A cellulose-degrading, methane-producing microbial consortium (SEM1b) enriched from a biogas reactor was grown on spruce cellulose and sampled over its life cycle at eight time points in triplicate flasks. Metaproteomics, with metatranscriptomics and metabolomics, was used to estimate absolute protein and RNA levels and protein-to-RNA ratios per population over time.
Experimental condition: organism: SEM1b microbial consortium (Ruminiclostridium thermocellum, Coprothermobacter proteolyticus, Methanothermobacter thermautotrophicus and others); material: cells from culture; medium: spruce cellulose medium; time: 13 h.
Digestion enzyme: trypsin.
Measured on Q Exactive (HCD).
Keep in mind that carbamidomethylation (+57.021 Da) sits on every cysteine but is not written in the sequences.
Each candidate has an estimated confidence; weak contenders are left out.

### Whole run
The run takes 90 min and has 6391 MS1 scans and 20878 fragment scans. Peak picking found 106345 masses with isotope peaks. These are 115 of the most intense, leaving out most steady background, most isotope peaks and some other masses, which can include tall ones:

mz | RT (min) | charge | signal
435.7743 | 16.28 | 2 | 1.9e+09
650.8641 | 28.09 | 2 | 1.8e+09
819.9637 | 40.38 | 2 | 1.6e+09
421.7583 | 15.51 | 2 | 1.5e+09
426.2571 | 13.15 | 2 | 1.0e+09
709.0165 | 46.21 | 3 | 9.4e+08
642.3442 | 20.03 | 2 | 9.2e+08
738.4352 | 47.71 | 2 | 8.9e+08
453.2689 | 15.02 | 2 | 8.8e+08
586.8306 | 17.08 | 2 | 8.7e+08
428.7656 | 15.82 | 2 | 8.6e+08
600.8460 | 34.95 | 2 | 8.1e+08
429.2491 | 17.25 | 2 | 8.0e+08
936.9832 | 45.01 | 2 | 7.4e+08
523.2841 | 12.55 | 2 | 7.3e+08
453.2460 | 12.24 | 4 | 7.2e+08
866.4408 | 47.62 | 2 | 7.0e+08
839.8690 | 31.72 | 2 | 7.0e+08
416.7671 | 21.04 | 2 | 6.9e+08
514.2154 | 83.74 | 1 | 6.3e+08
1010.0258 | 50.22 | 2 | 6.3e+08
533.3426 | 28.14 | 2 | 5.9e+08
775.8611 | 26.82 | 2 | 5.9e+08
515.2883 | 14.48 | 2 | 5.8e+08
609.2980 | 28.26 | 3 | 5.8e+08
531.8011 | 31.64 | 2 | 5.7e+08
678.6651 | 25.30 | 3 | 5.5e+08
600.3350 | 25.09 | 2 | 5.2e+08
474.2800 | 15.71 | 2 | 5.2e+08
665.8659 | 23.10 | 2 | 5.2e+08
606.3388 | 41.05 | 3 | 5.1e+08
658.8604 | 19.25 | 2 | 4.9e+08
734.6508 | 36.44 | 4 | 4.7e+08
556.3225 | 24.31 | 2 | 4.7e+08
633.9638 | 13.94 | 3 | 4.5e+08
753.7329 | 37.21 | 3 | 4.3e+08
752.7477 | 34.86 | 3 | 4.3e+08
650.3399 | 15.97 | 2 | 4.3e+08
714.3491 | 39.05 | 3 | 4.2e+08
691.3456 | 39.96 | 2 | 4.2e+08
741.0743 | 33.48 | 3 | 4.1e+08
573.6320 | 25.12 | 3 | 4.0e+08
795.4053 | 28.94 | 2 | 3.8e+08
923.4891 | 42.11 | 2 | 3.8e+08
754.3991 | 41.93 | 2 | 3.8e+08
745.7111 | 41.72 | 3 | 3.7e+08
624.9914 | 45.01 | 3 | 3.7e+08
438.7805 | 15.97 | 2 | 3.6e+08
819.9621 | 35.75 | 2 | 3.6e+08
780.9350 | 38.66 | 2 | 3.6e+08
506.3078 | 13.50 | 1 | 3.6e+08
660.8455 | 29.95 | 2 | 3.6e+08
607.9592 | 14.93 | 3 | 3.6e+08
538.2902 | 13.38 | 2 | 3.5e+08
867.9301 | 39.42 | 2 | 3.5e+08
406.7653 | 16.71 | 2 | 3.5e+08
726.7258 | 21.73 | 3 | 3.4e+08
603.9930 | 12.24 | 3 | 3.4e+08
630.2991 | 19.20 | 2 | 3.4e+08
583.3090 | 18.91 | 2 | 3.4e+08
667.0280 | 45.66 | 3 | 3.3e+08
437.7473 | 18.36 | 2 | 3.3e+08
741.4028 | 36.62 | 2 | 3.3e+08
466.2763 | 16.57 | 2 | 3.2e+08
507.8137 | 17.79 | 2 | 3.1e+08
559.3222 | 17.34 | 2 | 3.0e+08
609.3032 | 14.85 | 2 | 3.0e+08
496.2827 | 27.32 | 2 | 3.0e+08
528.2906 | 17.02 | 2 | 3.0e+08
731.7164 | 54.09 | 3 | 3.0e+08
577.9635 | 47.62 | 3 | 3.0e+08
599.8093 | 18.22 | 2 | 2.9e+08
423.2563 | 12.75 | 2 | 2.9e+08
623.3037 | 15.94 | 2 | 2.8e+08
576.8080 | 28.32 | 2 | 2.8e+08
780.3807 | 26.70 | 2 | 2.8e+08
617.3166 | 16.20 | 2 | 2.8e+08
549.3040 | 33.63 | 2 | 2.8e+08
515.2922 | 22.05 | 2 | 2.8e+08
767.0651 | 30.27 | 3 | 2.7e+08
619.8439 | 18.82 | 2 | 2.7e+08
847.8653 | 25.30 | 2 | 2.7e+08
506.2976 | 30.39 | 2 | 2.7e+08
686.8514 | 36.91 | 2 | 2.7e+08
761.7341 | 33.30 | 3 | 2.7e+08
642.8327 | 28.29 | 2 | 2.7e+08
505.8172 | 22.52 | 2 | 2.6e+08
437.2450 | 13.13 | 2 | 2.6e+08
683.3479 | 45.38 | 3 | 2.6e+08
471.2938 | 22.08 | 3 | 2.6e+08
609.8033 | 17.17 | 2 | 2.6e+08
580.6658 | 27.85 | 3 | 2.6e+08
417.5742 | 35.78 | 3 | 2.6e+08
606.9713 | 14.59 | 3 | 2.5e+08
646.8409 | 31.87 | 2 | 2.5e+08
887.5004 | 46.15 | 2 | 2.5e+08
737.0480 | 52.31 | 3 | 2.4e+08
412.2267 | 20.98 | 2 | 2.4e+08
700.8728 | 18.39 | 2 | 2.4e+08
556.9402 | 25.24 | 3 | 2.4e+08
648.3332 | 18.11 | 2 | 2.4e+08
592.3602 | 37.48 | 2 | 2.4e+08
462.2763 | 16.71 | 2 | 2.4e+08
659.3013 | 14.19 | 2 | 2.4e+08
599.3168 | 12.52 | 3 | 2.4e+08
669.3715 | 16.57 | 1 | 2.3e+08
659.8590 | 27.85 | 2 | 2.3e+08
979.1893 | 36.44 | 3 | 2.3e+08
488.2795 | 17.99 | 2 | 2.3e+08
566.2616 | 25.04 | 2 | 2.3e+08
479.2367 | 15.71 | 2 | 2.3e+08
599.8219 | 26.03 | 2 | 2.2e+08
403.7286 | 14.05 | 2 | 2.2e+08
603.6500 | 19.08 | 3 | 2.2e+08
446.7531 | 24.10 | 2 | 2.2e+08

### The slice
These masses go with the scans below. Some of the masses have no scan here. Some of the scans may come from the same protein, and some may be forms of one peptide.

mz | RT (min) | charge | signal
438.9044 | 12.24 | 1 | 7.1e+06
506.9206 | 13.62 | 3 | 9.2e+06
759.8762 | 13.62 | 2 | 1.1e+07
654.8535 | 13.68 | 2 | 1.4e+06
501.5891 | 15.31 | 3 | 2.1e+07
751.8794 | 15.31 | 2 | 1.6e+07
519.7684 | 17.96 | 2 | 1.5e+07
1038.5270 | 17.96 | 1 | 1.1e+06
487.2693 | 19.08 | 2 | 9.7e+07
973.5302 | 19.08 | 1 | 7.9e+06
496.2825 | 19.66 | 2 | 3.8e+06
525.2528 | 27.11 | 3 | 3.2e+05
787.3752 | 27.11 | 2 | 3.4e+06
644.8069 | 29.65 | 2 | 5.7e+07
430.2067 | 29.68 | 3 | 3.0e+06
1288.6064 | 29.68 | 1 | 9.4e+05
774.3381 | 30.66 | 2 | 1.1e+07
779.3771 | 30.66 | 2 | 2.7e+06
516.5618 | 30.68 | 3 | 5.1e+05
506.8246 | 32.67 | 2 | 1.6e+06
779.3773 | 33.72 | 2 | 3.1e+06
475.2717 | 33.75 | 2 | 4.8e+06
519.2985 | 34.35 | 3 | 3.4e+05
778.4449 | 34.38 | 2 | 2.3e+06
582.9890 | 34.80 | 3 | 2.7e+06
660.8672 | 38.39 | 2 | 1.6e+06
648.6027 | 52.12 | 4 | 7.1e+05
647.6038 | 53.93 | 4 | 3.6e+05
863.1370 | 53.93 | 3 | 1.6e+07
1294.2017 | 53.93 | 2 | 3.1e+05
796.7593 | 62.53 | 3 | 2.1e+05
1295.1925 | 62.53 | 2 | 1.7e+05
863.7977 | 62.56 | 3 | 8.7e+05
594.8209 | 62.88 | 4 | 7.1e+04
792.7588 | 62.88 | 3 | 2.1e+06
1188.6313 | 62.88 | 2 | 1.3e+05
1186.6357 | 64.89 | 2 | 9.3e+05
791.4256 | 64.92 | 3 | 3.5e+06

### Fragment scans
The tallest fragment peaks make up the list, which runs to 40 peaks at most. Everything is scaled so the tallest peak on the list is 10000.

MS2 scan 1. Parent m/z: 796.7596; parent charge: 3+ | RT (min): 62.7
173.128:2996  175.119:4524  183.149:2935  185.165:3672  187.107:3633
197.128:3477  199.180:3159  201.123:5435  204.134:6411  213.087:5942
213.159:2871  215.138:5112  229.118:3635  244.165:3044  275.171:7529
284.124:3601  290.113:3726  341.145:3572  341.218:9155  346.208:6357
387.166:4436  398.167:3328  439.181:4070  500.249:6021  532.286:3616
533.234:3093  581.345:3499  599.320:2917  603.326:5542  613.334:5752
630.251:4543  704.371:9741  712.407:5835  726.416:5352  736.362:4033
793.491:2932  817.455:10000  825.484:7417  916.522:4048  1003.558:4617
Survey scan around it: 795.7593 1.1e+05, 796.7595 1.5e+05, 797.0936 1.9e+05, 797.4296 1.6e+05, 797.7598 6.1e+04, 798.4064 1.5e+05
Sequence: VPSW(+15.99)ILIPDAGGYSVLTAWAAGK [0.70]
Protein: Corrinoid/iron-sulfur protein large subunit (acsC, F4LVQ0, Tepidanaerobacter acetatoxydans), if the peptide is right
Fragment ions:
173.128:2996 [n/a]  175.119:4524 [n/a]  183.149:2935 [n/a]  185.165:3672 [internal VL-CO]  187.107:3633 [y2-NH3]
197.128:3477 [b2]  199.180:3159 [n/a]  201.123:5435 [n/a]  204.134:6411 [y2]  213.087:5942 [internal PD]
213.159:2871 [internal VL]  215.138:5112 [internal LT]  229.118:3635 [n/a]  244.165:3044 [n/a]  275.171:7529 [y3]
284.124:3601 [internal PDA]  290.113:3726 [internal SW(+15.99)]  341.145:3572 [internal PDAG]  341.218:9155 [n/a]  346.208:6357 [y4]
387.166:4436 [internal PSW(+15.99)]  398.167:3328 [internal PDAGG]  439.181:4070 [n/a]  500.249:6021 [internal PSW(+15.99)I]  532.286:3616 [y5]
533.234:3093 [n/a]  581.345:3499 [n/a]  599.320:2917 [b5]  603.326:5542 [y6]  613.334:5752 [internal PSW(+15.99)IL]
630.251:4543 [n/a]  704.371:9741 [y7]  712.407:5835 [b6]  726.416:5352 [internal PSW(+15.99)ILI]  736.362:4033 [n/a]
793.491:2932 [n/a]  817.455:10000 [y8]  825.484:7417 [b7]  916.522:4048 [y9]  1003.558:4617 [y10]

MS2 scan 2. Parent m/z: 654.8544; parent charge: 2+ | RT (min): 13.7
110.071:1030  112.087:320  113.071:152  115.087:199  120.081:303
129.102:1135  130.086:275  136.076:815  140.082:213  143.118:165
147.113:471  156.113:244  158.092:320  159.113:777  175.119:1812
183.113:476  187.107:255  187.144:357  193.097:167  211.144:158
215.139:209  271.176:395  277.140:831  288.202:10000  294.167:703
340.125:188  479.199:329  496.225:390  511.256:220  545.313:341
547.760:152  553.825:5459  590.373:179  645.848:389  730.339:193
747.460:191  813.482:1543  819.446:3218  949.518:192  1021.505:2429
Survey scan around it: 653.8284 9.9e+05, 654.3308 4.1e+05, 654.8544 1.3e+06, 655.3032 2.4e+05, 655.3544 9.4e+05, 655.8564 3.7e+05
Sequence: SDHRPILSDLR [0.90]
Protein: Replicative DNA helicase (Cthe_2256, A3DHM9, Acetivibrio thermocellus)
Fragment ions:
110.071:1030 [imm(H)]  112.087:320 [imm(R-NH3)]  113.071:152 [n/a]  115.087:199 [n/a]  120.081:303 [n/a]
129.102:1135 [n/a]  130.086:275 [n/a]  136.076:815 [n/a]  140.082:213 [n/a]  143.118:165 [n/a]
147.113:471 [n/a]  156.113:244 [n/a]  158.092:320 [y1-NH3]  159.113:777 [n/a]  175.119:1812 [y1]
183.113:476 [n/a]  187.107:255 [n/a]  187.144:357 [n/a]  193.097:167 [n/a]  211.144:158 [internal PI]
215.139:209 [n/a]  271.176:395 [y2-NH3]  277.140:831 [n/a]  288.202:10000 [y2]  294.167:703 [internal HR]
340.125:188 [b3]  479.199:329 [b4-NH3]  496.225:390 [b4]  511.256:220 [b9²⁺]  545.313:341 [y9-NH3²⁺]
547.760:152 [n/a]  553.825:5459 [y9²⁺]  590.373:179 [n/a]  645.848:389 [parent-H2O²⁺]  730.339:193 [n/a]
747.460:191 [n/a]  813.482:1543 [y7]  819.446:3218 [b7]  949.518:192 [n/a]  1021.505:2429 [b9]

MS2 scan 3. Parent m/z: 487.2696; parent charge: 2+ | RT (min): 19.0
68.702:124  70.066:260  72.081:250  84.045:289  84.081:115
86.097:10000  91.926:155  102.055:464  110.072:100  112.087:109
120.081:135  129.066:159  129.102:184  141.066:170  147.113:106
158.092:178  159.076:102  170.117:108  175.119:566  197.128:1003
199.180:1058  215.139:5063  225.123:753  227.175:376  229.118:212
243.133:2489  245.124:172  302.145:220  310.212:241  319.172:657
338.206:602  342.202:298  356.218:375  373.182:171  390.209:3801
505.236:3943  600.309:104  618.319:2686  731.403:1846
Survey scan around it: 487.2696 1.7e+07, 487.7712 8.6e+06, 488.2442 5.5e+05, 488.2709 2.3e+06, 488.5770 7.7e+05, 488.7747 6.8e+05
Sequence: ELLLDAGSR [0.99]
Protein: Corrinoid/iron-sulfur protein large subunit (acsC, F4LVQ0, Tepidanaerobacter acetatoxydans)
Fragment ions:
68.702:124 [n/a]  70.066:260 [n/a]  72.081:250 [n/a]  84.045:289 [imm(E-H2O)]  84.081:115 [n/a]
86.097:10000 [imm(L/I)]  91.926:155 [n/a]  102.055:464 [a1]  110.072:100 [n/a]  112.087:109 [imm(R-NH3)]
120.081:135 [n/a]  129.066:159 [internal AG]  129.102:184 [n/a]  141.066:170 [n/a]  147.113:106 [n/a]
158.092:178 [y1-NH3]  159.076:102 [n/a]  170.117:108 [n/a]  175.119:566 [y1]  197.128:1003 [n/a]
199.180:1058 [internal LL-CO]  215.139:5063 [a2]  225.123:753 [b2-H2O]  227.175:376 [internal LL]  229.118:212 [internal LD]
243.133:2489 [b2]  245.124:172 [y2-NH3]  302.145:220 [y3-NH3]  310.212:241 [n/a]  319.172:657 [y3]
338.206:602 [b3-H2O]  342.202:298 [internal LLD]  356.218:375 [b3]  373.182:171 [y4-NH3]  390.209:3801 [y4]
505.236:3943 [y5]  600.309:104 [y6-H2O]  618.319:2686 [y6]  731.403:1846 [y7]

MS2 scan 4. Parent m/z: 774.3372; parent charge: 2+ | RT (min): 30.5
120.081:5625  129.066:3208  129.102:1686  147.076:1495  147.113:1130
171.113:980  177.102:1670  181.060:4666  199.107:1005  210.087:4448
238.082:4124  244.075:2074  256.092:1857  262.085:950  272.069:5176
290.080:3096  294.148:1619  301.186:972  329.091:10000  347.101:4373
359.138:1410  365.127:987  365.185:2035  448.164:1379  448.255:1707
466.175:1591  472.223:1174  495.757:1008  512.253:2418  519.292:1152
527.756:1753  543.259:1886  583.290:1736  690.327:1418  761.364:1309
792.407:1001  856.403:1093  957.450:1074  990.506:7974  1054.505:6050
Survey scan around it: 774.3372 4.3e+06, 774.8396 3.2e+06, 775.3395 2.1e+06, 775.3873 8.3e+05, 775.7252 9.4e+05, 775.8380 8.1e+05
Sequence: ECGFPTCLAFAM(+15.99)K [0.99]
Protein: Corrinoid/iron-sulfur protein large subunit (acsC, F4LVQ0, Tepidanaerobacter acetatoxydans)
Fragment ions:
120.081:5625 [imm(F)]  129.066:3208 [n/a]  129.102:1686 [y1-H2O]  147.076:1495 [n/a]  147.113:1130 [y1]
171.113:980 [internal PT-CO]  177.102:1670 [n/a]  181.060:4666 [n/a]  199.107:1005 [internal PT]  210.087:4448 [n/a]
238.082:4124 [n/a]  244.075:2074 [n/a]  256.092:1857 [n/a]  262.085:950 [a2]  272.069:5176 [b2-H2O]
290.080:3096 [b2]  294.148:1619 [y2]  301.186:972 [y3-CH4SO]  329.091:10000 [b3-H2O]  347.101:4373 [b3]
359.138:1410 [internal PTC]  365.127:987 [internal CGF]  365.185:2035 [y3]  448.164:1379 [n/a]  448.255:1707 [y4-CH4SO]
466.175:1591 [n/a]  472.223:1174 [internal PTCL]  495.757:1008 [y9-CH4SO²⁺]  512.253:2418 [y4]  519.292:1152 [y5-CH4SO]
527.756:1753 [y9²⁺]  543.259:1886 [internal PTCLA]  583.290:1736 [y5]  690.327:1418 [internal PTCLAF]  761.364:1309 [n/a]
792.407:1001 [y7-CH4SO]  856.403:1093 [y7]  957.450:1074 [y8]  990.506:7974 [y9-CH4SO]  1054.505:6050 [y9]

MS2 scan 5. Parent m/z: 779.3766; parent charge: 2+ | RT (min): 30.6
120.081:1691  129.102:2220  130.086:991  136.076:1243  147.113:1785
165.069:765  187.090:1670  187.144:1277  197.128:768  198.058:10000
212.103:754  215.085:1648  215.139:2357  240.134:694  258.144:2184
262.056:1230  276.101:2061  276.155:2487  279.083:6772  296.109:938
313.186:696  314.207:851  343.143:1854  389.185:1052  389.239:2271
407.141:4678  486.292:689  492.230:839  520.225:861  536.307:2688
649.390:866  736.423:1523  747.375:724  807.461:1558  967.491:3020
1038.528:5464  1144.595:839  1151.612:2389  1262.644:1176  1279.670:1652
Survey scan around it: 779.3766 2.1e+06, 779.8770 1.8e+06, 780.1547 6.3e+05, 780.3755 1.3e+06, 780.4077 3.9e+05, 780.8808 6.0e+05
Sequence: MM(+15.99)QLACASLFIEK [0.80]; M(+15.99)MQLACASLFIEK [0.15]
Protein: Corrinoid/iron-sulfur protein large subunit (acsC, F4LVQ0, Tepidanaerobacter acetatoxydans)
Fragment ions (top candidate):
120.081:1691 [imm(F)]  129.102:2220 [y1-H2O]  130.086:991 [y1-NH3]  136.076:1243 [n/a]  147.113:1785 [y1]
165.069:765 [n/a]  187.090:1670 [n/a]  187.144:1277 [n/a]  197.128:768 [n/a]  198.058:10000 [n/a]
212.103:754 [n/a]  215.085:1648 [b2-CH4SO]  215.139:2357 [n/a]  240.134:694 [n/a]  258.144:2184 [y2-H2O]
262.056:1230 [n/a]  276.101:2061 [internal M(+15.99)Q]  276.155:2487 [y2]  279.083:6772 [b2]  296.109:938 [n/a]
313.186:696 [internal QLA]  314.207:851 [n/a]  343.143:1854 [b3-CH4SO]  389.185:1052 [internal M(+15.99)QL]  389.239:2271 [y3]
407.141:4678 [b3]  486.292:689 [n/a]  492.230:839 [a4]  520.225:861 [b4]  536.307:2688 [y4]
649.390:866 [y5]  736.423:1523 [y6]  747.375:724 [parent-CH4SO²⁺]  807.461:1558 [y7]  967.491:3020 [y8]
1038.528:5464 [y9]  1144.595:839 [n/a]  1151.612:2389 [y10]  1262.644:1176 [y11-NH3]  1279.670:1652 [y11]

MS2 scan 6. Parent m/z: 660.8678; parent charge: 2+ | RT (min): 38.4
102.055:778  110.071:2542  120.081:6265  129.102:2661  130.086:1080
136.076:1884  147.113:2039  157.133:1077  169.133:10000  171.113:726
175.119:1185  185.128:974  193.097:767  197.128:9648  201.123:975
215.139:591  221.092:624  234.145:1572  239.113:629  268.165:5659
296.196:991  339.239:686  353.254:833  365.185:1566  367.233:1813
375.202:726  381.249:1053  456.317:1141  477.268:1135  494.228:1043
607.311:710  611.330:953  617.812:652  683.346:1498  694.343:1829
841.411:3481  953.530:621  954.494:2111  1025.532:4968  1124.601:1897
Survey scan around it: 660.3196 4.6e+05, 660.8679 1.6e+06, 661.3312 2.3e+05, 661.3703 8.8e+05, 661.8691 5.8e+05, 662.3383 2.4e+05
Sequence: VPVAIFSLEMSK [0.99]
Protein: Replicative DNA helicase (Cthe_2256, A3DHM9, Acetivibrio thermocellus)
Fragment ions:
102.055:778 [imm(E)]  110.071:2542 [n/a]  120.081:6265 [imm(F)]  129.102:2661 [y1-H2O]  130.086:1080 [y1-NH3]
136.076:1884 [n/a]  147.113:2039 [y1]  157.133:1077 [internal AI-CO]  169.133:10000 [a2]  171.113:726 [internal VA]
175.119:1185 [n/a]  185.128:974 [internal AI]  193.097:767 [n/a]  197.128:9648 [b2]  201.123:975 [internal SL]
215.139:591 [n/a]  221.092:624 [n/a]  234.145:1572 [y2]  239.113:629 [n/a]  268.165:5659 [internal PVA]
296.196:991 [b3]  339.239:686 [a4]  353.254:833 [n/a]  365.185:1566 [y3]  367.233:1813 [b4]
375.202:726 [n/a]  381.249:1053 [internal PVAI]  456.317:1141 [n/a]  477.268:1135 [n/a]  494.228:1043 [y4]
607.311:710 [y5]  611.330:953 [y11²⁺]  617.812:652 [n/a]  683.346:1498 [n/a]  694.343:1829 [y6]
841.411:3481 [y7]  953.530:621 [n/a]  954.494:2111 [y8]  1025.532:4968 [y9]  1124.601:1897 [y10]

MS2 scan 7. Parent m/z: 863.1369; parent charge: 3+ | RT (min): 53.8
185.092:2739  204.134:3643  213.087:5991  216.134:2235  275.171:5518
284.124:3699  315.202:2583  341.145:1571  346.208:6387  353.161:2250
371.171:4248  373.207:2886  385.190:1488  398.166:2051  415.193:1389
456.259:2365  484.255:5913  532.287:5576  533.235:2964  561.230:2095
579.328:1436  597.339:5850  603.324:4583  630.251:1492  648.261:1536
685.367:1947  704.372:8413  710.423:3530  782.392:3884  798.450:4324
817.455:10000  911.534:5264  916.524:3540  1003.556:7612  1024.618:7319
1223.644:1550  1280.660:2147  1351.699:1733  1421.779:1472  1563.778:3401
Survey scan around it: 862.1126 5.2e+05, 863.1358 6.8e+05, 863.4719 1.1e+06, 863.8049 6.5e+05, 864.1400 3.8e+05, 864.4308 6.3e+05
Sequence: SKVPSWILIPDAGGYSVLTAWAAGK [0.99]
Protein: Corrinoid/iron-sulfur protein large subunit (acsC, F4LVQ0, Tepidanaerobacter acetatoxydans)
Fragment ions:
185.092:2739 [internal PS]  204.134:3643 [y2]  213.087:5991 [internal PD]  216.134:2235 [b2]  275.171:5518 [y3]
284.124:3699 [internal PDA]  315.202:2583 [b3]  341.145:1571 [internal PDAG]  346.208:6387 [y4]  353.161:2250 [internal PSW-H2O]
371.171:4248 [internal PSW]  373.207:2886 [n/a]  385.190:1488 [n/a]  398.166:2051 [internal PDAGG]  415.193:1389 [n/a]
456.259:2365 [n/a]  484.255:5913 [internal PSWI]  532.287:5576 [y5]  533.235:2964 [n/a]  561.230:2095 [internal PDAGGY]
579.328:1436 [n/a]  597.339:5850 [internal PSWIL]  603.324:4583 [y6]  630.251:1492 [n/a]  648.261:1536 [n/a]
685.367:1947 [b6]  704.372:8413 [y7]  710.423:3530 [internal PSWILI]  782.392:3884 [y16²⁺]  798.450:4324 [b7]
817.455:10000 [y8]  911.534:5264 [b8]  916.524:3540 [y9]  1003.556:7612 [y10]  1024.618:7319 [b9]
1223.644:1550 [y12]  1280.660:2147 [y13]  1351.699:1733 [y14]  1421.779:1472 [b14]  1563.778:3401 [y16]

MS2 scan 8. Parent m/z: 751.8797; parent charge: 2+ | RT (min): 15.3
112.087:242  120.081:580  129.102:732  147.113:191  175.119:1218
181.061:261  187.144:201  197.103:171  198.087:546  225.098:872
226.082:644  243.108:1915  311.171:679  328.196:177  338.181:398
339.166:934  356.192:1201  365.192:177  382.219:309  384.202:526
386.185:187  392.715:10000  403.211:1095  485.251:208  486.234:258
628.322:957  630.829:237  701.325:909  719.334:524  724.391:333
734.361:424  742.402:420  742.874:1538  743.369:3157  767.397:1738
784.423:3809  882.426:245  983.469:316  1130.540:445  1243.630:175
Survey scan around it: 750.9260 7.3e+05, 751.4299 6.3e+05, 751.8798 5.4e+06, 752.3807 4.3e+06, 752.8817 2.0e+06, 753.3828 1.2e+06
Sequence: QNIFTDPQRPMR [0.90]
Protein: Corrinoid/iron-sulfur protein large subunit (acsC, F4LVQ0, Tepidanaerobacter acetatoxydans)
Fragment ions:
112.087:242 [imm(R-NH3)]  120.081:580 [imm(F)]  129.102:732 [n/a]  147.113:191 [n/a]  175.119:1218 [y1]
181.061:261 [n/a]  187.144:201 [n/a]  197.103:171 [n/a]  198.087:546 [n/a]  225.098:872 [b2-H2O]
226.082:644 [b2-NH3]  243.108:1915 [b2]  311.171:679 [n/a]  328.196:177 [a3]  338.181:398 [b3-H2O]
339.166:934 [b3-NH3]  356.192:1201 [b3]  365.192:177 [n/a]  382.219:309 [internal PQR]  384.202:526 [y6-NH3²⁺]
386.185:187 [y3-NH3]  392.715:10000 [y6²⁺]  403.211:1095 [y3]  485.251:208 [b4-H2O]  486.234:258 [b4-NH3]
628.322:957 [n/a]  630.829:237 [y10²⁺]  701.325:909 [b6-H2O]  719.334:524 [b6]  724.391:333 [n/a]
734.361:424 [n/a]  742.402:420 [n/a]  742.874:1538 [parent-H2O²⁺]  743.369:3157 [parent-NH3²⁺]  767.397:1738 [y6-NH3]
784.423:3809 [y6]  882.426:245 [y7-NH3]  983.469:316 [y8-NH3]  1130.540:445 [y9-NH3]  1243.630:175 [y10-NH3]

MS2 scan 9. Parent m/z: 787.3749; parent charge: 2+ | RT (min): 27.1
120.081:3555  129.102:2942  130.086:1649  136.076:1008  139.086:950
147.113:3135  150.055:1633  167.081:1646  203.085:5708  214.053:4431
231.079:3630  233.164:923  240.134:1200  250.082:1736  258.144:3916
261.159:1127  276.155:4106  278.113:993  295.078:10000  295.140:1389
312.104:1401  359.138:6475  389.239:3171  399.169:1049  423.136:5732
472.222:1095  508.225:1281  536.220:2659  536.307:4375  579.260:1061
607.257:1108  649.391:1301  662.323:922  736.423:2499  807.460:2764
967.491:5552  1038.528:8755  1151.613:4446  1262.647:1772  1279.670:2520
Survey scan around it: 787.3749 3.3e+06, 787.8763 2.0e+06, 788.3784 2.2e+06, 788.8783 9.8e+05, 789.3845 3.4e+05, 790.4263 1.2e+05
Sequence: M(+15.99)M(+15.99)QLACASLFIEK [0.99]
Protein: Corrinoid/iron-sulfur protein large subunit (acsC, F4LVQ0, Tepidanaerobacter acetatoxydans)
Fragment ions:
120.081:3555 [imm(F)]  129.102:2942 [y1-H2O]  130.086:1649 [y1-NH3]  136.076:1008 [n/a]  139.086:950 [n/a]
147.113:3135 [y1]  150.055:1633 [n/a]  167.081:1646 [n/a]  203.085:5708 [n/a]  214.053:4431 [n/a]
231.079:3630 [b2-CH4SO]  233.164:923 [internal LF-CO]  240.134:1200 [n/a]  250.082:1736 [n/a]  258.144:3916 [y2-H2O]
261.159:1127 [internal LF]  276.155:4106 [y2]  278.113:993 [n/a]  295.078:10000 [b2]  295.140:1389 [n/a]
312.104:1401 [n/a]  359.138:6475 [b3-CH4SO]  389.239:3171 [y3]  399.169:1049 [n/a]  423.136:5732 [b3]
472.222:1095 [b4-CH4SO]  508.225:1281 [a4]  536.220:2659 [b4]  536.307:4375 [y4]  579.260:1061 [a5]
607.257:1108 [b5]  649.391:1301 [y5]  662.323:922 [n/a]  736.423:2499 [y6]  807.460:2764 [y7]
967.491:5552 [y8]  1038.528:8755 [y9]  1151.613:4446 [y10]  1262.647:1772 [y11-NH3]  1279.670:2520 [y11]

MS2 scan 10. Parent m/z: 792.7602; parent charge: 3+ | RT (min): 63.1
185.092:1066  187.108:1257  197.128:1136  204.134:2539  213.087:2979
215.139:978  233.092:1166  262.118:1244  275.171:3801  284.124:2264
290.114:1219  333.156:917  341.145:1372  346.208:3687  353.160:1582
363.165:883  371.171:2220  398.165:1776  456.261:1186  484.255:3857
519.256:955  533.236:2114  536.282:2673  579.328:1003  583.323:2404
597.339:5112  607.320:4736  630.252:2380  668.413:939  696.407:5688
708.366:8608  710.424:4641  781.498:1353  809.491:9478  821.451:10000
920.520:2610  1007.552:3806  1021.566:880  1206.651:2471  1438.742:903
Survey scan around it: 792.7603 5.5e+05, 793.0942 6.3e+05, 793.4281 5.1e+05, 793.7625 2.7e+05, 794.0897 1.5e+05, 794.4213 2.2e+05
Compared with scan 7, this peptide measures about 211.13 Da lighter. The peaks in common include scan 7's y2, y3 and y4.
Sequence: VPSWILIPDAGGYSVLTAW(+3.99)AAGK [0.90]
Protein: Corrinoid/iron-sulfur protein large subunit (acsC, F4LVQ0, Tepidanaerobacter acetatoxydans)
Fragment ions:
185.092:1066 [internal PS]  187.108:1257 [y2-NH3]  197.128:1136 [b2]  204.134:2539 [y2]  213.087:2979 [internal PD]
215.139:978 [internal LT]  233.092:1166 [n/a]  262.118:1244 [internal AW(+3.99)]  275.171:3801 [y3]  284.124:2264 [internal PDA]
290.114:1219 [n/a]  333.156:917 [internal AW(+3.99)A]  341.145:1372 [internal PDAG]  346.208:3687 [y4]  353.160:1582 [internal PSW-H2O]
363.165:883 [internal TAW(+3.99)]  371.171:2220 [internal PSW]  398.165:1776 [internal PDAGG]  456.261:1186 [n/a]  484.255:3857 [internal PSWI]
519.256:955 [y5-NH3]  533.236:2114 [n/a]  536.282:2673 [y5]  579.328:1003 [n/a]  583.323:2404 [b5]
597.339:5112 [internal PSWIL]  607.320:4736 [y6]  630.252:2380 [n/a]  668.413:939 [a6]  696.407:5688 [b6]
708.366:8608 [y7]  710.424:4641 [internal PSWILI]  781.498:1353 [a7]  809.491:9478 [b7]  821.451:10000 [y8]
920.520:2610 [y9]  1007.552:3806 [y10]  1021.566:880 [b9]  1206.651:2471 [b12]  1438.742:903 [b14-H2O]

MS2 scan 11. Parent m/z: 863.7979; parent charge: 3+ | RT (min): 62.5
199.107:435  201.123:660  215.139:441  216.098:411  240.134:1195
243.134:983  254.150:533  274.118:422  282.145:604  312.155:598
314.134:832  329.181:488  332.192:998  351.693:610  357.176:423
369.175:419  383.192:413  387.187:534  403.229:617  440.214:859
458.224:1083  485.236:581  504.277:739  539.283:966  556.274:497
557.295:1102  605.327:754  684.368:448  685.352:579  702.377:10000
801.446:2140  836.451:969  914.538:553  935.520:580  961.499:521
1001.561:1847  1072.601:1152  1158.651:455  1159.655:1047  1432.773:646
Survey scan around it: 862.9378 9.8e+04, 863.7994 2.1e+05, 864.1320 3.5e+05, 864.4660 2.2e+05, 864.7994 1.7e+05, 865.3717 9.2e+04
Sequence: GSLEAVGGLEYLTNLASLVPTTANAK [0.90]
Protein: Replicative DNA helicase (Cthe_2256, A3DHM9, Acetivibrio thermocellus)
Fragment ions:
199.107:435 [internal PT]  201.123:660 [y2-NH3]  215.139:441 [internal LT]  216.098:411 [internal TN]  240.134:1195 [b3-H2O]
243.134:983 [internal LE]  254.150:533 [n/a]  274.118:422 [n/a]  282.145:604 [n/a]  312.155:598 [n/a]
314.134:832 [n/a]  329.181:488 [internal LTN]  332.192:998 [y3]  351.693:610 [y7²⁺]  357.176:423 [internal EAVG]
369.175:419 [b4-H2O]  383.192:413 [n/a]  387.187:534 [b4]  403.229:617 [y4]  440.214:859 [b5-H2O]
458.224:1083 [b5]  485.236:581 [internal PTTAN]  504.277:739 [y5]  539.283:966 [b6-H2O]  556.274:497 [internal PTTANA]
557.295:1102 [b6]  605.327:754 [y6]  684.368:448 [y7-H2O]  685.352:579 [y7-NH3]  702.377:10000 [y7]
801.446:2140 [y8]  836.451:969 [n/a]  914.538:553 [y9]  935.520:580 [n/a]  961.499:521 [n/a]
1001.561:1847 [y10]  1072.601:1152 [y11]  1158.651:455 [n/a]  1159.655:1047 [n/a]  1432.773:646 [n/a]

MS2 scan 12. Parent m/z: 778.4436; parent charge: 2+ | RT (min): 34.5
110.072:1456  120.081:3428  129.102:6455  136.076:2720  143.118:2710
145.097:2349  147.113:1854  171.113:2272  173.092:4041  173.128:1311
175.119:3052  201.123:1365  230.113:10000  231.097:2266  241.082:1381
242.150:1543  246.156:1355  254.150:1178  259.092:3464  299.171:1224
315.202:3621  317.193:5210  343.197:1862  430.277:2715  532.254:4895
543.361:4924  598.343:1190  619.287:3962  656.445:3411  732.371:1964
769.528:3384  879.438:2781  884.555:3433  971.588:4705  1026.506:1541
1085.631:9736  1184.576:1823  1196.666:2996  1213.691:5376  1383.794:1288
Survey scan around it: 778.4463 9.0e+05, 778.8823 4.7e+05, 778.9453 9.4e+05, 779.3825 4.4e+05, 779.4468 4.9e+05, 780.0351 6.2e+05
Sequence: TAGLQNSDLILIAAR [0.99]
Protein: Replicative DNA helicase (Cthe_2256, A3DHM9, Acetivibrio thermocellus)
Fragment ions:
110.072:1456 [n/a]  120.081:3428 [n/a]  129.102:6455 [n/a]  136.076:2720 [n/a]  143.118:2710 [internal GL-CO]
145.097:2349 [a2]  147.113:1854 [n/a]  171.113:2272 [internal GL]  173.092:4041 [b2]  173.128:1311 [n/a]
175.119:3052 [y1]  201.123:1365 [n/a]  230.113:10000 [b3]  231.097:2266 [n/a]  241.082:1381 [n/a]
242.150:1543 [internal LQ]  246.156:1355 [y2]  254.150:1178 [n/a]  259.092:3464 [n/a]  299.171:1224 [internal GLQ]
315.202:3621 [a4]  317.193:5210 [y3]  343.197:1862 [b4]  430.277:2715 [y4]  532.254:4895 [n/a]
543.361:4924 [y5]  598.343:1190 [y11-H2O²⁺]  619.287:3962 [n/a]  656.445:3411 [y6]  732.371:1964 [n/a]
769.528:3384 [y7]  879.438:2781 [n/a]  884.555:3433 [y8]  971.588:4705 [y9]  1026.506:1541 [n/a]
1085.631:9736 [y10]  1184.576:1823 [n/a]  1196.666:2996 [y11-NH3]  1213.691:5376 [y11]  1383.794:1288 [y13]

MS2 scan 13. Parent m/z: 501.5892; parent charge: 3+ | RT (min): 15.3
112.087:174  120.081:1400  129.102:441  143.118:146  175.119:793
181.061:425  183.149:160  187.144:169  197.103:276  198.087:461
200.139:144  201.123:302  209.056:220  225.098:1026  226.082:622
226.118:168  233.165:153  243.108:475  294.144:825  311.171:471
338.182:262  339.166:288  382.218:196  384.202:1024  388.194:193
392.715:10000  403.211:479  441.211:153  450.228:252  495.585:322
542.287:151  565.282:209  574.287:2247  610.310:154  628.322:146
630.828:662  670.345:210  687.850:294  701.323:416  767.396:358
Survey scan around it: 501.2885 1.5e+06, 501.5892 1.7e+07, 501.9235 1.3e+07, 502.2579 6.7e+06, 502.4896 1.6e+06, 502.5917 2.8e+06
Same neutral mass as scan 8, in a different charge state and at about the same time. Recurring here: scan 8's b2, y1, y3, y6²⁺ and y10²⁺.
Sequence: QNIFTDPQRPMR [0.99]
Protein: Corrinoid/iron-sulfur protein large subunit (acsC, F4LVQ0, Tepidanaerobacter acetatoxydans)
Fragment ions:
112.087:174 [imm(R-NH3)]  120.081:1400 [imm(F)]  129.102:441 [n/a]  143.118:146 [n/a]  175.119:793 [y1]
181.061:425 [n/a]  183.149:160 [n/a]  187.144:169 [n/a]  197.103:276 [n/a]  198.087:461 [n/a]
200.139:144 [n/a]  201.123:302 [n/a]  209.056:220 [n/a]  225.098:1026 [b2-H2O]  226.082:622 [b2-NH3]
226.118:168 [internal PQ]  233.165:153 [n/a]  243.108:475 [b2]  294.144:825 [n/a]  311.171:471 [n/a]
338.182:262 [b3-H2O]  339.166:288 [b3-NH3]  382.218:196 [internal PQR]  384.202:1024 [y6-NH3²⁺]  388.194:193 [n/a]
392.715:10000 [y6²⁺]  403.211:479 [y3]  441.211:153 [n/a]  450.228:252 [y7²⁺]  495.585:322 [parent-H2O³⁺]
542.287:151 [y4-NH3]  565.282:209 [y9-H2O²⁺]  574.287:2247 [y9²⁺]  610.310:154 [internal PQRPM]  628.322:146 [n/a]
630.828:662 [y10²⁺]  670.345:210 [y5-NH3]  687.850:294 [y11²⁺]  701.323:416 [b6-H2O]  767.396:358 [y6-NH3]

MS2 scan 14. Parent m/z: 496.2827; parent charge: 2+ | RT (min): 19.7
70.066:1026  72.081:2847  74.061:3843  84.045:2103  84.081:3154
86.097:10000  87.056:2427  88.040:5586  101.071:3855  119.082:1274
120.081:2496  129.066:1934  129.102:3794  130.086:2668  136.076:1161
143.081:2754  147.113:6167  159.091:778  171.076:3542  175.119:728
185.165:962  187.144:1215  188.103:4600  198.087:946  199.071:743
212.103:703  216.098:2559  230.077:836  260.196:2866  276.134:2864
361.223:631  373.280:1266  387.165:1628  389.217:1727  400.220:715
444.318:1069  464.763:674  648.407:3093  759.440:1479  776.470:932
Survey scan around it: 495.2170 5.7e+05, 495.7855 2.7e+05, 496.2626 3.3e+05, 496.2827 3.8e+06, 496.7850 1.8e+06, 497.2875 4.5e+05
Sequence: NTQGFALIK [0.99]
Protein: Replicative DNA helicase (Cthe_2256, A3DHM9, Acetivibrio thermocellus)
Fragment ions:
70.066:1026 [n/a]  72.081:2847 [n/a]  74.061:3843 [imm(T)]  84.045:2103 [imm(Q-NH3)]  84.081:3154 [imm(K-NH3)]
86.097:10000 [imm(L/I)]  87.056:2427 [a1]  88.040:5586 [n/a]  101.071:3855 [imm(Q)]  119.082:1274 [n/a]
120.081:2496 [imm(F)]  129.066:1934 [n/a]  129.102:3794 [y1-H2O]  130.086:2668 [y1-NH3]  136.076:1161 [n/a]
143.081:2754 [n/a]  147.113:6167 [y1]  159.091:778 [n/a]  171.076:3542 [n/a]  175.119:728 [n/a]
185.165:962 [n/a]  187.144:1215 [n/a]  188.103:4600 [a2]  198.087:946 [b2-H2O]  199.071:743 [b2-NH3]
212.103:703 [n/a]  216.098:2559 [b2]  230.077:836 [n/a]  260.196:2866 [y2]  276.134:2864 [internal GFA]
361.223:631 [n/a]  373.280:1266 [y3]  387.165:1628 [n/a]  389.217:1727 [internal GFAL]  400.220:715 [n/a]
444.318:1069 [y4]  464.763:674 [n/a]  648.407:3093 [y6]  759.440:1479 [y7-NH3]  776.470:932 [y7]

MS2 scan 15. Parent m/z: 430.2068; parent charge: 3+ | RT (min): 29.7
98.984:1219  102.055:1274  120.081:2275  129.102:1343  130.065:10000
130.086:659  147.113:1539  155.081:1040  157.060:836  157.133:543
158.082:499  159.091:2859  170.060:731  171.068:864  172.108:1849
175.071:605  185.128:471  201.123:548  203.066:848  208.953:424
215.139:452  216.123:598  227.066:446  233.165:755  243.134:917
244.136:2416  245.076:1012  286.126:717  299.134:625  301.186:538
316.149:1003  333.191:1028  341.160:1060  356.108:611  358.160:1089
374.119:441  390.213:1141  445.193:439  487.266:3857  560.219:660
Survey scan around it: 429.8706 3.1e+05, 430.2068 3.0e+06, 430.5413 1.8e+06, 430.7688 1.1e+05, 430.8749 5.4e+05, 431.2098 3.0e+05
Sequence: SDIEDELPGWK [0.99]
Protein: Corrinoid/iron-sulfur protein large subunit (acsC, F4LVQ0, Tepidanaerobacter acetatoxydans)
Fragment ions:
98.984:1219 [n/a]  102.055:1274 [imm(E)]  120.081:2275 [n/a]  129.102:1343 [y1-H2O]  130.065:10000 [n/a]
130.086:659 [y1-NH3]  147.113:1539 [y1]  155.081:1040 [n/a]  157.060:836 [n/a]  157.133:543 [n/a]
158.082:499 [n/a]  159.091:2859 [imm(W)]  170.060:731 [n/a]  171.068:864 [n/a]  172.108:1849 [n/a]
175.071:605 [a2]  185.128:471 [n/a]  201.123:548 [n/a]  203.066:848 [b2]  208.953:424 [n/a]
215.139:452 [n/a]  216.123:598 [n/a]  227.066:446 [n/a]  233.165:755 [n/a]  243.134:917 [n/a]
244.136:2416 [y4²⁺]  245.076:1012 [n/a]  286.126:717 [n/a]  299.134:625 [n/a]  301.186:538 [n/a]
316.149:1003 [b3]  333.191:1028 [y2]  341.160:1060 [internal PGW]  356.108:611 [internal EDE-H2O]  358.160:1089 [internal DIE]
374.119:441 [internal EDE]  390.213:1141 [y3]  445.193:439 [b4]  487.266:3857 [y4]  560.219:660 [b5]

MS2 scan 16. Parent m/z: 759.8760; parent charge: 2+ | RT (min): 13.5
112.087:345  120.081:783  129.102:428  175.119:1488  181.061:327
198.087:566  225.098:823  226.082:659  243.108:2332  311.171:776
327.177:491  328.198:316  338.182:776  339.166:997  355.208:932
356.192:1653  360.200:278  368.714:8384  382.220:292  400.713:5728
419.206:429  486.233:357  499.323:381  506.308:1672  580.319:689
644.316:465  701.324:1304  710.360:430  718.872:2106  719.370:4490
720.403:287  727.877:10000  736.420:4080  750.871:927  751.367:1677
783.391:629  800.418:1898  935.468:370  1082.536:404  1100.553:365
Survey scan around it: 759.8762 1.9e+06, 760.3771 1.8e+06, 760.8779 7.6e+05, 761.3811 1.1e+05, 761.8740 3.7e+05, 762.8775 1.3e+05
Against scan 13, this peptide measures about 15.99 Da heavier. Shared peaks include that scan's b2 and y1. Shifted by that mass, divided by the ion's charge: that scan's y3 to 419.206, y6²⁺ to 400.713.
Sequence: QNIFTDPQRPM(+15.99)R [0.90]
Protein: Corrinoid/iron-sulfur protein large subunit (acsC, F4LVQ0, Tepidanaerobacter acetatoxydans)
Fragment ions:
112.087:345 [imm(R-NH3)]  120.081:783 [imm(F)]  129.102:428 [n/a]  175.119:1488 [y1]  181.061:327 [n/a]
198.087:566 [n/a]  225.098:823 [b2-H2O]  226.082:659 [b2-NH3]  243.108:2332 [b2]  311.171:776 [n/a]
327.177:491 [n/a]  328.198:316 [a3]  338.182:776 [b3-H2O]  339.166:997 [b3-NH3]  355.208:932 [y3-CH4SO]
356.192:1653 [b3]  360.200:278 [n/a]  368.714:8384 [y6-CH4SO²⁺]  382.220:292 [internal PQR]  400.713:5728 [y6²⁺]
419.206:429 [y3]  486.233:357 [b4-NH3]  499.323:381 [n/a]  506.308:1672 [n/a]  580.319:689 [n/a]
644.316:465 [n/a]  701.324:1304 [b6-H2O]  710.360:430 [n/a]  718.872:2106 [n/a]  719.370:4490 [n/a]
720.403:287 [n/a]  727.877:10000 [parent-CH4SO²⁺]  736.420:4080 [y6-CH4SO]  750.871:927 [parent-H2O²⁺]  751.367:1677 [parent-NH3²⁺]
783.391:629 [y6-NH3]  800.418:1898 [y6]  935.468:370 [n/a]  1082.536:404 [b9-H2O]  1100.553:365 [b9]

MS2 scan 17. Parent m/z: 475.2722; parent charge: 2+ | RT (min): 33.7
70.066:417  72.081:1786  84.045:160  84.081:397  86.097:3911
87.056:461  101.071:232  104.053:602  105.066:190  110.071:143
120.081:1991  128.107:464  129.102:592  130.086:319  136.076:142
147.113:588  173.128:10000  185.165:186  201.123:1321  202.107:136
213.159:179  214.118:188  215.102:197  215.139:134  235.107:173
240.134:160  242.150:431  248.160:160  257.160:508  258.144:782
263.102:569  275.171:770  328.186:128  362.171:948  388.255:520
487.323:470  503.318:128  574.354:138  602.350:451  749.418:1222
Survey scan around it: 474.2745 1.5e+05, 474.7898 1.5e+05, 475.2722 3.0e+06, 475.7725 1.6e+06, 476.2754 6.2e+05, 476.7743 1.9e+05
Sequence: SIFDVLQK [0.99]
Protein: Replicative DNA helicase (Cthe_2256, A3DHM9, Acetivibrio thermocellus)
Fragment ions:
70.066:417 [n/a]  72.081:1786 [imm(V)]  84.045:160 [imm(Q-NH3)]  84.081:397 [imm(K-NH3)]  86.097:3911 [imm(L/I)]
87.056:461 [n/a]  101.071:232 [imm(Q)]  104.053:602 [n/a]  105.066:190 [n/a]  110.071:143 [n/a]
120.081:1991 [imm(F)]  128.107:464 [n/a]  129.102:592 [y1-H2O]  130.086:319 [y1-NH3]  136.076:142 [n/a]
147.113:588 [y1]  173.128:10000 [a2]  185.165:186 [internal VL-CO]  201.123:1321 [b2]  202.107:136 [n/a]
213.159:179 [internal VL]  214.118:188 [n/a]  215.102:197 [internal DV]  215.139:134 [n/a]  235.107:173 [internal FD-CO]
240.134:160 [n/a]  242.150:431 [internal LQ]  248.160:160 [n/a]  257.160:508 [y2-H2O]  258.144:782 [y2-NH3]
263.102:569 [internal FD]  275.171:770 [y2]  328.186:128 [internal DVL]  362.171:948 [internal FDV]  388.255:520 [y3]
487.323:470 [y4]  503.318:128 [n/a]  574.354:138 [n/a]  602.350:451 [y5]  749.418:1222 [y6]

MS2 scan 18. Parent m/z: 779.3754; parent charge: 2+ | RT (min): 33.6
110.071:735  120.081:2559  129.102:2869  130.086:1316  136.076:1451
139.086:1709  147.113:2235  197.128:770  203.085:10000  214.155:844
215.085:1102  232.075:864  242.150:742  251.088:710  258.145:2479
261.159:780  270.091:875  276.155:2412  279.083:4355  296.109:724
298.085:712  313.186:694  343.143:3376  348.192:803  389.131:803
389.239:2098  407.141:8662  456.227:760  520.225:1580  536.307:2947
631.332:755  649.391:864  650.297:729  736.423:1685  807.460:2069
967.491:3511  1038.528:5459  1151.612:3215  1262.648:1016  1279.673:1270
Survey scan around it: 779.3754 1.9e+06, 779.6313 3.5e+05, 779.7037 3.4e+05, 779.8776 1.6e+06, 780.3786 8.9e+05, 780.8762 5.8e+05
Sequence: MM(+15.99)QLACASLFIEK [0.50]; M(+15.99)MQLACASLFIEK [0.50]
Protein: Corrinoid/iron-sulfur protein large subunit (acsC, F4LVQ0, Tepidanaerobacter acetatoxydans)
Fragment ions (top candidate):
110.071:735 [n/a]  120.081:2559 [imm(F)]  129.102:2869 [y1-H2O]  130.086:1316 [y1-NH3]  136.076:1451 [n/a]
139.086:1709 [n/a]  147.113:2235 [y1]  197.128:770 [n/a]  203.085:10000 [n/a]  214.155:844 [internal QL-CO]
215.085:1102 [b2-CH4SO]  232.075:864 [internal AC]  242.150:742 [internal QL]  251.088:710 [a2]  258.145:2479 [y2-H2O]
261.159:780 [internal LF]  270.091:875 [n/a]  276.155:2412 [y2]  279.083:4355 [b2]  296.109:724 [n/a]
298.085:712 [n/a]  313.186:694 [internal QLA]  343.143:3376 [b3-CH4SO]  348.192:803 [internal SLF]  389.131:803 [b3-H2O]
389.239:2098 [y3]  407.141:8662 [b3]  456.227:760 [b4-CH4SO]  520.225:1580 [b4]  536.307:2947 [y4]
631.332:755 [y11-H2O²⁺]  649.391:864 [y5]  650.297:729 [n/a]  736.423:1685 [y6]  807.460:2069 [y7]
967.491:3511 [y8]  1038.528:5459 [y9]  1151.612:3215 [y10]  1262.648:1016 [y11-NH3]  1279.673:1270 [y11]

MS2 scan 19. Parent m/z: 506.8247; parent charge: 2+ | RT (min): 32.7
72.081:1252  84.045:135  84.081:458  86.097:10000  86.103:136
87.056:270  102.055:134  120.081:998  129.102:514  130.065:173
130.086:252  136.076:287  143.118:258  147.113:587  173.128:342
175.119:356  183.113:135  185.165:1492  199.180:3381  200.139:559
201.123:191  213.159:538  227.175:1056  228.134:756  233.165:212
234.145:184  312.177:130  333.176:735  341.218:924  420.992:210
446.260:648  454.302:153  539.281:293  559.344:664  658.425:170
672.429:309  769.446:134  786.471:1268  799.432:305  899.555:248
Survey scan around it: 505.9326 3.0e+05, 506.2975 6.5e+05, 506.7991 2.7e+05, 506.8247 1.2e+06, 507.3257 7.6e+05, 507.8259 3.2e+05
Sequence: LLNILLGEK [0.99]
Protein: PAS/PAC sensor protein (Cthe_2166, A3DHD9, Acetivibrio thermocellus)
Fragment ions:
72.081:1252 [n/a]  84.045:135 [imm(E-H2O)]  84.081:458 [imm(K-NH3)]  86.097:10000 [imm(L/I)]  86.103:136 [n/a]
87.056:270 [imm(N)]  102.055:134 [imm(E)]  120.081:998 [n/a]  129.102:514 [y1-H2O]  130.065:173 [n/a]
130.086:252 [y1-NH3]  136.076:287 [n/a]  143.118:258 [n/a]  147.113:587 [y1]  173.128:342 [n/a]
175.119:356 [n/a]  183.113:135 [n/a]  185.165:1492 [n/a]  199.180:3381 [a2]  200.139:559 [internal LN-CO]
201.123:191 [n/a]  213.159:538 [n/a]  227.175:1056 [b2]  228.134:756 [internal LN]  233.165:212 [n/a]
234.145:184 [n/a]  312.177:130 [n/a]  333.176:735 [y3]  341.218:924 [b3]  420.992:210 [n/a]
446.260:648 [y4]  454.302:153 [b4]  539.281:293 [n/a]  559.344:664 [y5]  658.425:170 [n/a]
672.429:309 [y6]  769.446:134 [y7-NH3]  786.471:1268 [y7]  799.432:305 [n/a]  899.555:248 [y8]

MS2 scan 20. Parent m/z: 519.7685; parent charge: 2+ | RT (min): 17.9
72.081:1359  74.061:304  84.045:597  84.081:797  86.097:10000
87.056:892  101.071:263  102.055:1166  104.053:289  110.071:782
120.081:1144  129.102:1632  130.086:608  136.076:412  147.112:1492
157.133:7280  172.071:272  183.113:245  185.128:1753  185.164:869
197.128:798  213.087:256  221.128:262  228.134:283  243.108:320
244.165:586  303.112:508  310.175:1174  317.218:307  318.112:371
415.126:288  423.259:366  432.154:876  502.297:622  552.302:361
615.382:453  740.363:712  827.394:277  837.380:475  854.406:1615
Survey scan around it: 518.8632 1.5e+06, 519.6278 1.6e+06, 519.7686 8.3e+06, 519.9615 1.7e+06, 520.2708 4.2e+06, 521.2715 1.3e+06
Sequence: ALNGMQ(+0.98)IYK [0.98]
Protein: Corrinoid/iron-sulfur protein large subunit (acsC, F4LVQ0, Tepidanaerobacter acetatoxydans)
Fragment ions:
72.081:1359 [n/a]  74.061:304 [n/a]  84.045:597 [n/a]  84.081:797 [imm(K-NH3)]  86.097:10000 [imm(L/I)]
87.056:892 [imm(N)]  101.071:263 [n/a]  102.055:1166 [n/a]  104.053:289 [imm(M)]  110.071:782 [n/a]
120.081:1144 [n/a]  129.102:1632 [y1-H2O]  130.086:608 [y1-NH3]  136.076:412 [imm(Y)]  147.112:1492 [y1]
157.133:7280 [a2]  172.071:272 [internal NG]  183.113:245 [n/a]  185.128:1753 [b2]  185.164:869 [n/a]
197.128:798 [n/a]  213.087:256 [n/a]  221.128:262 [n/a]  228.134:283 [internal LN]  243.108:320 [n/a]
244.165:586 [n/a]  303.112:508 [internal NGM]  310.175:1174 [y2]  317.218:307 [n/a]  318.112:371 [internal GMQ(+0.98)]
415.126:288 [n/a]  423.259:366 [y3]  432.154:876 [internal NGMQ(+0.98)]  502.297:622 [n/a]  552.302:361 [y4]
615.382:453 [n/a]  740.363:712 [y6]  827.394:277 [n/a]  837.380:475 [y7-NH3]  854.406:1615 [y7]

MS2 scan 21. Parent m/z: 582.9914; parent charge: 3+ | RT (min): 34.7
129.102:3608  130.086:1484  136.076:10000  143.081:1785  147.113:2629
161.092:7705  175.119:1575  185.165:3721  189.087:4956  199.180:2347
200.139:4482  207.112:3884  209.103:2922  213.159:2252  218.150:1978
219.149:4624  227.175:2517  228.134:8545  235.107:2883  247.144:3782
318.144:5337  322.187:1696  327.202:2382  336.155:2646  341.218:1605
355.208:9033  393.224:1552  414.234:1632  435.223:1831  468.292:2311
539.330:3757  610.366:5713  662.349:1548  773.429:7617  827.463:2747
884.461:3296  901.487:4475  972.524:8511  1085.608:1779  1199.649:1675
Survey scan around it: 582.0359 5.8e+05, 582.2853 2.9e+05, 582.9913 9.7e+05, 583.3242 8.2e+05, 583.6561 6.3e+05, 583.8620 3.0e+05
Sequence: TSFVLNIAQYAAIHAK [0.99]
Protein: Replicative DNA helicase (Cthe_2256, A3DHM9, Acetivibrio thermocellus)
Fragment ions:
129.102:3608 [y1-H2O]  130.086:1484 [y1-NH3]  136.076:10000 [imm(Y)]  143.081:1785 [internal AA]  147.113:2629 [y1]
161.092:7705 [a2]  175.119:1575 [n/a]  185.165:3721 [internal VL-CO]  189.087:4956 [b2]  199.180:2347 [n/a]
200.139:4482 [y2-H2O]  207.112:3884 [internal SF-CO]  209.103:2922 [internal HA]  213.159:2252 [internal VL]  218.150:1978 [y2]
219.149:4624 [internal FV-CO]  227.175:2517 [n/a]  228.134:8545 [internal LN]  235.107:2883 [internal SF]  247.144:3782 [internal FV]
318.144:5337 [b3-H2O]  322.187:1696 [internal AIH]  327.202:2382 [internal VLN]  336.155:2646 [b3]  341.218:1605 [internal LNI]
355.208:9033 [y3]  393.224:1552 [internal AAIH]  414.234:1632 [n/a]  435.223:1831 [b4]  468.292:2311 [y4]
539.330:3757 [y5]  610.366:5713 [y6]  662.349:1548 [b6]  773.429:7617 [y7]  827.463:2747 [n/a]
884.461:3296 [y8-NH3]  901.487:4475 [y8]  972.524:8511 [y9]  1085.608:1779 [y10]  1199.649:1675 [y11]

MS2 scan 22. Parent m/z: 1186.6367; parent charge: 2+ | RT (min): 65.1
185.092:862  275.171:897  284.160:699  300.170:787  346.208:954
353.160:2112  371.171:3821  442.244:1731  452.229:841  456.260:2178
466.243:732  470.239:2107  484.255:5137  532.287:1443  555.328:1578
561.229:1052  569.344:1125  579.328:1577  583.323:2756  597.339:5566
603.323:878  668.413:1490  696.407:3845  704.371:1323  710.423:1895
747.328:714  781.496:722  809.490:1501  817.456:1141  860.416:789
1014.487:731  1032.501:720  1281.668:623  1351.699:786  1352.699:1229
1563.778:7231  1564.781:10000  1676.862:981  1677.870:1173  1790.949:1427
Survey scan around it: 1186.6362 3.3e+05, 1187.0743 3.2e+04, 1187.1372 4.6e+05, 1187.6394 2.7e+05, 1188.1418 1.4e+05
Against scan 10, the neutral mass is about 4.00 Da lighter. Recurring here: that scan's b5, b6, b7, y3 and y4. Moved by the same mass: scan 10's y5 to 532.287, y6 to 603.323, y7 to 704.371, y8 to 817.456.
Sequence: VPSWILIPDAGGYSVLTAWAAGK [0.99]
Protein: Corrinoid/iron-sulfur protein large subunit (acsC, F4LVQ0, Tepidanaerobacter acetatoxydans)
Fragment ions:
185.092:862 [n/a]  275.171:897 [y3]  284.160:699 [b3]  300.170:787 [n/a]  346.208:954 [y4]
353.160:2112 [internal PSW-H2O]  371.171:3821 [internal PSW]  442.244:1731 [a4]  452.229:841 [b4-H2O]  456.260:2178 [n/a]
466.243:732 [n/a]  470.239:2107 [b4]  484.255:5137 [internal PSWI]  532.287:1443 [y5]  555.328:1578 [a5]
561.229:1052 [internal PDAGGY]  569.344:1125 [n/a]  579.328:1577 [n/a]  583.323:2756 [b5]  597.339:5566 [internal PSWIL]
603.323:878 [y6]  668.413:1490 [a6]  696.407:3845 [b6]  704.371:1323 [y7]  710.423:1895 [internal PSWILI]
747.328:714 [n/a]  781.496:722 [a7]  809.490:1501 [b7]  817.456:1141 [y8]  860.416:789 [n/a]
1014.487:731 [n/a]  1032.501:720 [n/a]  1281.668:623 [n/a]  1351.699:786 [y14]  1352.699:1229 [y14 isotope]
1563.778:7231 [y16]  1564.781:10000 [y16 isotope]  1676.862:981 [y17]  1677.870:1173 [y17 isotope]  1790.949:1427 [n/a]

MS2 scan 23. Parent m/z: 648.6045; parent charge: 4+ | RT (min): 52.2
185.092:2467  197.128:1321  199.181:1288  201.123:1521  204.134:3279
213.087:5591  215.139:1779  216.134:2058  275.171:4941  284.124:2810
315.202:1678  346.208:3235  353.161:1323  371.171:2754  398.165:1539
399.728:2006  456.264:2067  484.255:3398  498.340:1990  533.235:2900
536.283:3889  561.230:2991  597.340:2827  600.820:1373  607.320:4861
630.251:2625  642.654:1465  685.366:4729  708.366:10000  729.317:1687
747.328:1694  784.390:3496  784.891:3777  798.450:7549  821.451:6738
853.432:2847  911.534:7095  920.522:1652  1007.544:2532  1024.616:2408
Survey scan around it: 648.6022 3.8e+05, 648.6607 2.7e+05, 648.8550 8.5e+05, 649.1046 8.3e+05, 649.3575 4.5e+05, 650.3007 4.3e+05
Compared with scan 7, the neutral mass is about 4.00 Da heavier. Shared peaks include that scan's b3, b6, b7, b8, b9, y2, y3 and y4. Shifted by that mass: that scan's y5 to 536.283, y6 to 607.320, y7 to 708.366, y8 to 821.451, y9 to 920.522.
Sequence: SKVPSWILIPDAGGYSVLTAW(+3.99)AAGK [0.90]
Protein: Corrinoid/iron-sulfur protein large subunit (acsC, F4LVQ0, Tepidanaerobacter acetatoxydans)
Fragment ions:
185.092:2467 [internal PS]  197.128:1321 [internal VP]  199.181:1288 [n/a]  201.123:1521 [n/a]  204.134:3279 [y2]
213.087:5591 [internal PD]  215.139:1779 [internal LT]  216.134:2058 [b2]  275.171:4941 [y3]  284.124:2810 [internal PDA]
315.202:1678 [b3]  346.208:3235 [y4]  353.161:1323 [internal PSW-H2O]  371.171:2754 [internal PSW]  398.165:1539 [internal PDAGG]
399.728:2006 [b7²⁺]  456.264:2067 [n/a]  484.255:3398 [internal PSWI]  498.340:1990 [n/a]  533.235:2900 [n/a]
536.283:3889 [y5]  561.230:2991 [internal PDAGGY]  597.340:2827 [internal PSWIL]  600.820:1373 [n/a]  607.320:4861 [y6]
630.251:2625 [n/a]  642.654:1465 [n/a]  685.366:4729 [b6]  708.366:10000 [y7]  729.317:1687 [n/a]
747.328:1694 [n/a]  784.390:3496 [y16²⁺]  784.891:3777 [y16²⁺ isotope]  798.450:7549 [b7]  821.451:6738 [y8]
853.432:2847 [n/a]  911.534:7095 [b8]  920.522:1652 [y9]  1007.544:2532 [y10]  1024.616:2408 [b9]

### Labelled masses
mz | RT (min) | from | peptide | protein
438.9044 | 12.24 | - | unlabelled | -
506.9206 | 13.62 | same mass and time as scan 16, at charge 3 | QNIFTDPQRPM(+15.99)R | acsC
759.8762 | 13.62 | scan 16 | QNIFTDPQRPM(+15.99)R | acsC
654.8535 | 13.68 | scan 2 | SDHRPILSDLR | Replicative DNA helicase (A3DHM9)
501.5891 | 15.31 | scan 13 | QNIFTDPQRPMR | acsC
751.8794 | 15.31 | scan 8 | QNIFTDPQRPMR | acsC
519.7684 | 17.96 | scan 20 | ALNGMQ(+0.98)IYK | acsC
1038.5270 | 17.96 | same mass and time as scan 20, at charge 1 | ALNGMQ(+0.98)IYK | acsC
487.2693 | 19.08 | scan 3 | ELLLDAGSR | acsC
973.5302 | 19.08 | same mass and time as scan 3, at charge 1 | ELLLDAGSR | acsC
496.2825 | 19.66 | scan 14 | NTQGFALIK | Replicative DNA helicase (A3DHM9)
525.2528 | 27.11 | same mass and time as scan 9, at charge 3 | M(+15.99)M(+15.99)QLACASLFIEK | acsC
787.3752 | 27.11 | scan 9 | M(+15.99)M(+15.99)QLACASLFIEK | acsC
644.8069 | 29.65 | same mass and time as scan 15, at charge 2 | SDIEDELPGWK | acsC
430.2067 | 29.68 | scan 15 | SDIEDELPGWK | acsC
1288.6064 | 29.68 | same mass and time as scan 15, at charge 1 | SDIEDELPGWK | acsC
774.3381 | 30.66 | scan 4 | ECGFPTCLAFAM(+15.99)K | acsC
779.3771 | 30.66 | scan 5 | MM(+15.99)QLACASLFIEK (site uncertain) | acsC
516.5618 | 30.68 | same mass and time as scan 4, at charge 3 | ECGFPTCLAFAM(+15.99)K | acsC
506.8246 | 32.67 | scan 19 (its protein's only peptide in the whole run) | LLNILLGEK | PAS/PAC sensor protein (A3DHD9) (rests on one peptide)
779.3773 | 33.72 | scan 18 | MM(+15.99)QLACASLFIEK (site uncertain) | acsC
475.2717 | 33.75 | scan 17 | SIFDVLQK | Replicative DNA helicase (A3DHM9)
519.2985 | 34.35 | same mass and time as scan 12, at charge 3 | TAGLQNSDLILIAAR | Replicative DNA helicase (A3DHM9)
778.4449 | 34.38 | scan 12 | TAGLQNSDLILIAAR | Replicative DNA helicase (A3DHM9)
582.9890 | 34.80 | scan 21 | TSFVLNIAQYAAIHAK | Replicative DNA helicase (A3DHM9)
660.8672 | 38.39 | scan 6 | VPVAIFSLEMSK | Replicative DNA helicase (A3DHM9)
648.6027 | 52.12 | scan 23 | SKVPSWILIPDAGGYSVLTAW(+3.99)AAGK | acsC
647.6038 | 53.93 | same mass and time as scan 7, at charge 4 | SKVPSWILIPDAGGYSVLTAWAAGK | acsC
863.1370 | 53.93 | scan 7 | SKVPSWILIPDAGGYSVLTAWAAGK | acsC
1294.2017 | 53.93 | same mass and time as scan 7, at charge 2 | SKVPSWILIPDAGGYSVLTAWAAGK | acsC
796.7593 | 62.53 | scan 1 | VPSW(+15.99)ILIPDAGGYSVLTAWAAGK (uncertain) | acsC, if the peptide is right
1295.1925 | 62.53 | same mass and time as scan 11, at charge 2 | GSLEAVGGLEYLTNLASLVPTTANAK | Replicative DNA helicase (A3DHM9)
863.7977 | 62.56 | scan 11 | GSLEAVGGLEYLTNLASLVPTTANAK | Replicative DNA helicase (A3DHM9)
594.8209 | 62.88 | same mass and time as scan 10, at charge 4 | VPSWILIPDAGGYSVLTAW(+3.99)AAGK | acsC
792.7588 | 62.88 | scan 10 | VPSWILIPDAGGYSVLTAW(+3.99)AAGK | acsC
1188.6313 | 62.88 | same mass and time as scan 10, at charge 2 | VPSWILIPDAGGYSVLTAW(+3.99)AAGK | acsC
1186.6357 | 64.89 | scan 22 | VPSWILIPDAGGYSVLTAWAAGK | acsC
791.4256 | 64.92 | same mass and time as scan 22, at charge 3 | VPSWILIPDAGGYSVLTAWAAGK | acsC

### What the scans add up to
- Scans 2, 6, 11, 12, 14, 17 and 21: 7 peptides of Replicative DNA helicase (Cthe_2256, A3DHM9, Acetivibrio thermocellus). These scans cover residues 78-103, 146-153, 155-163, 197-211, 217-244 and 370-380 of its 445 residues.
- Scans 3, 4, 5, 7, 8, 9, 10, 13, 15, 16, 18, 20, 22 and 23: 8 peptides of Corrinoid/iron-sulfur protein large subunit (acsC, F4LVQ0, Tepidanaerobacter acetatoxydans). These scans cover residues 2-10, 19-31, 229-237, 277-289, 312-323, 360-384 and 419-429 of its 454 residues. Scan 1 may belong here too.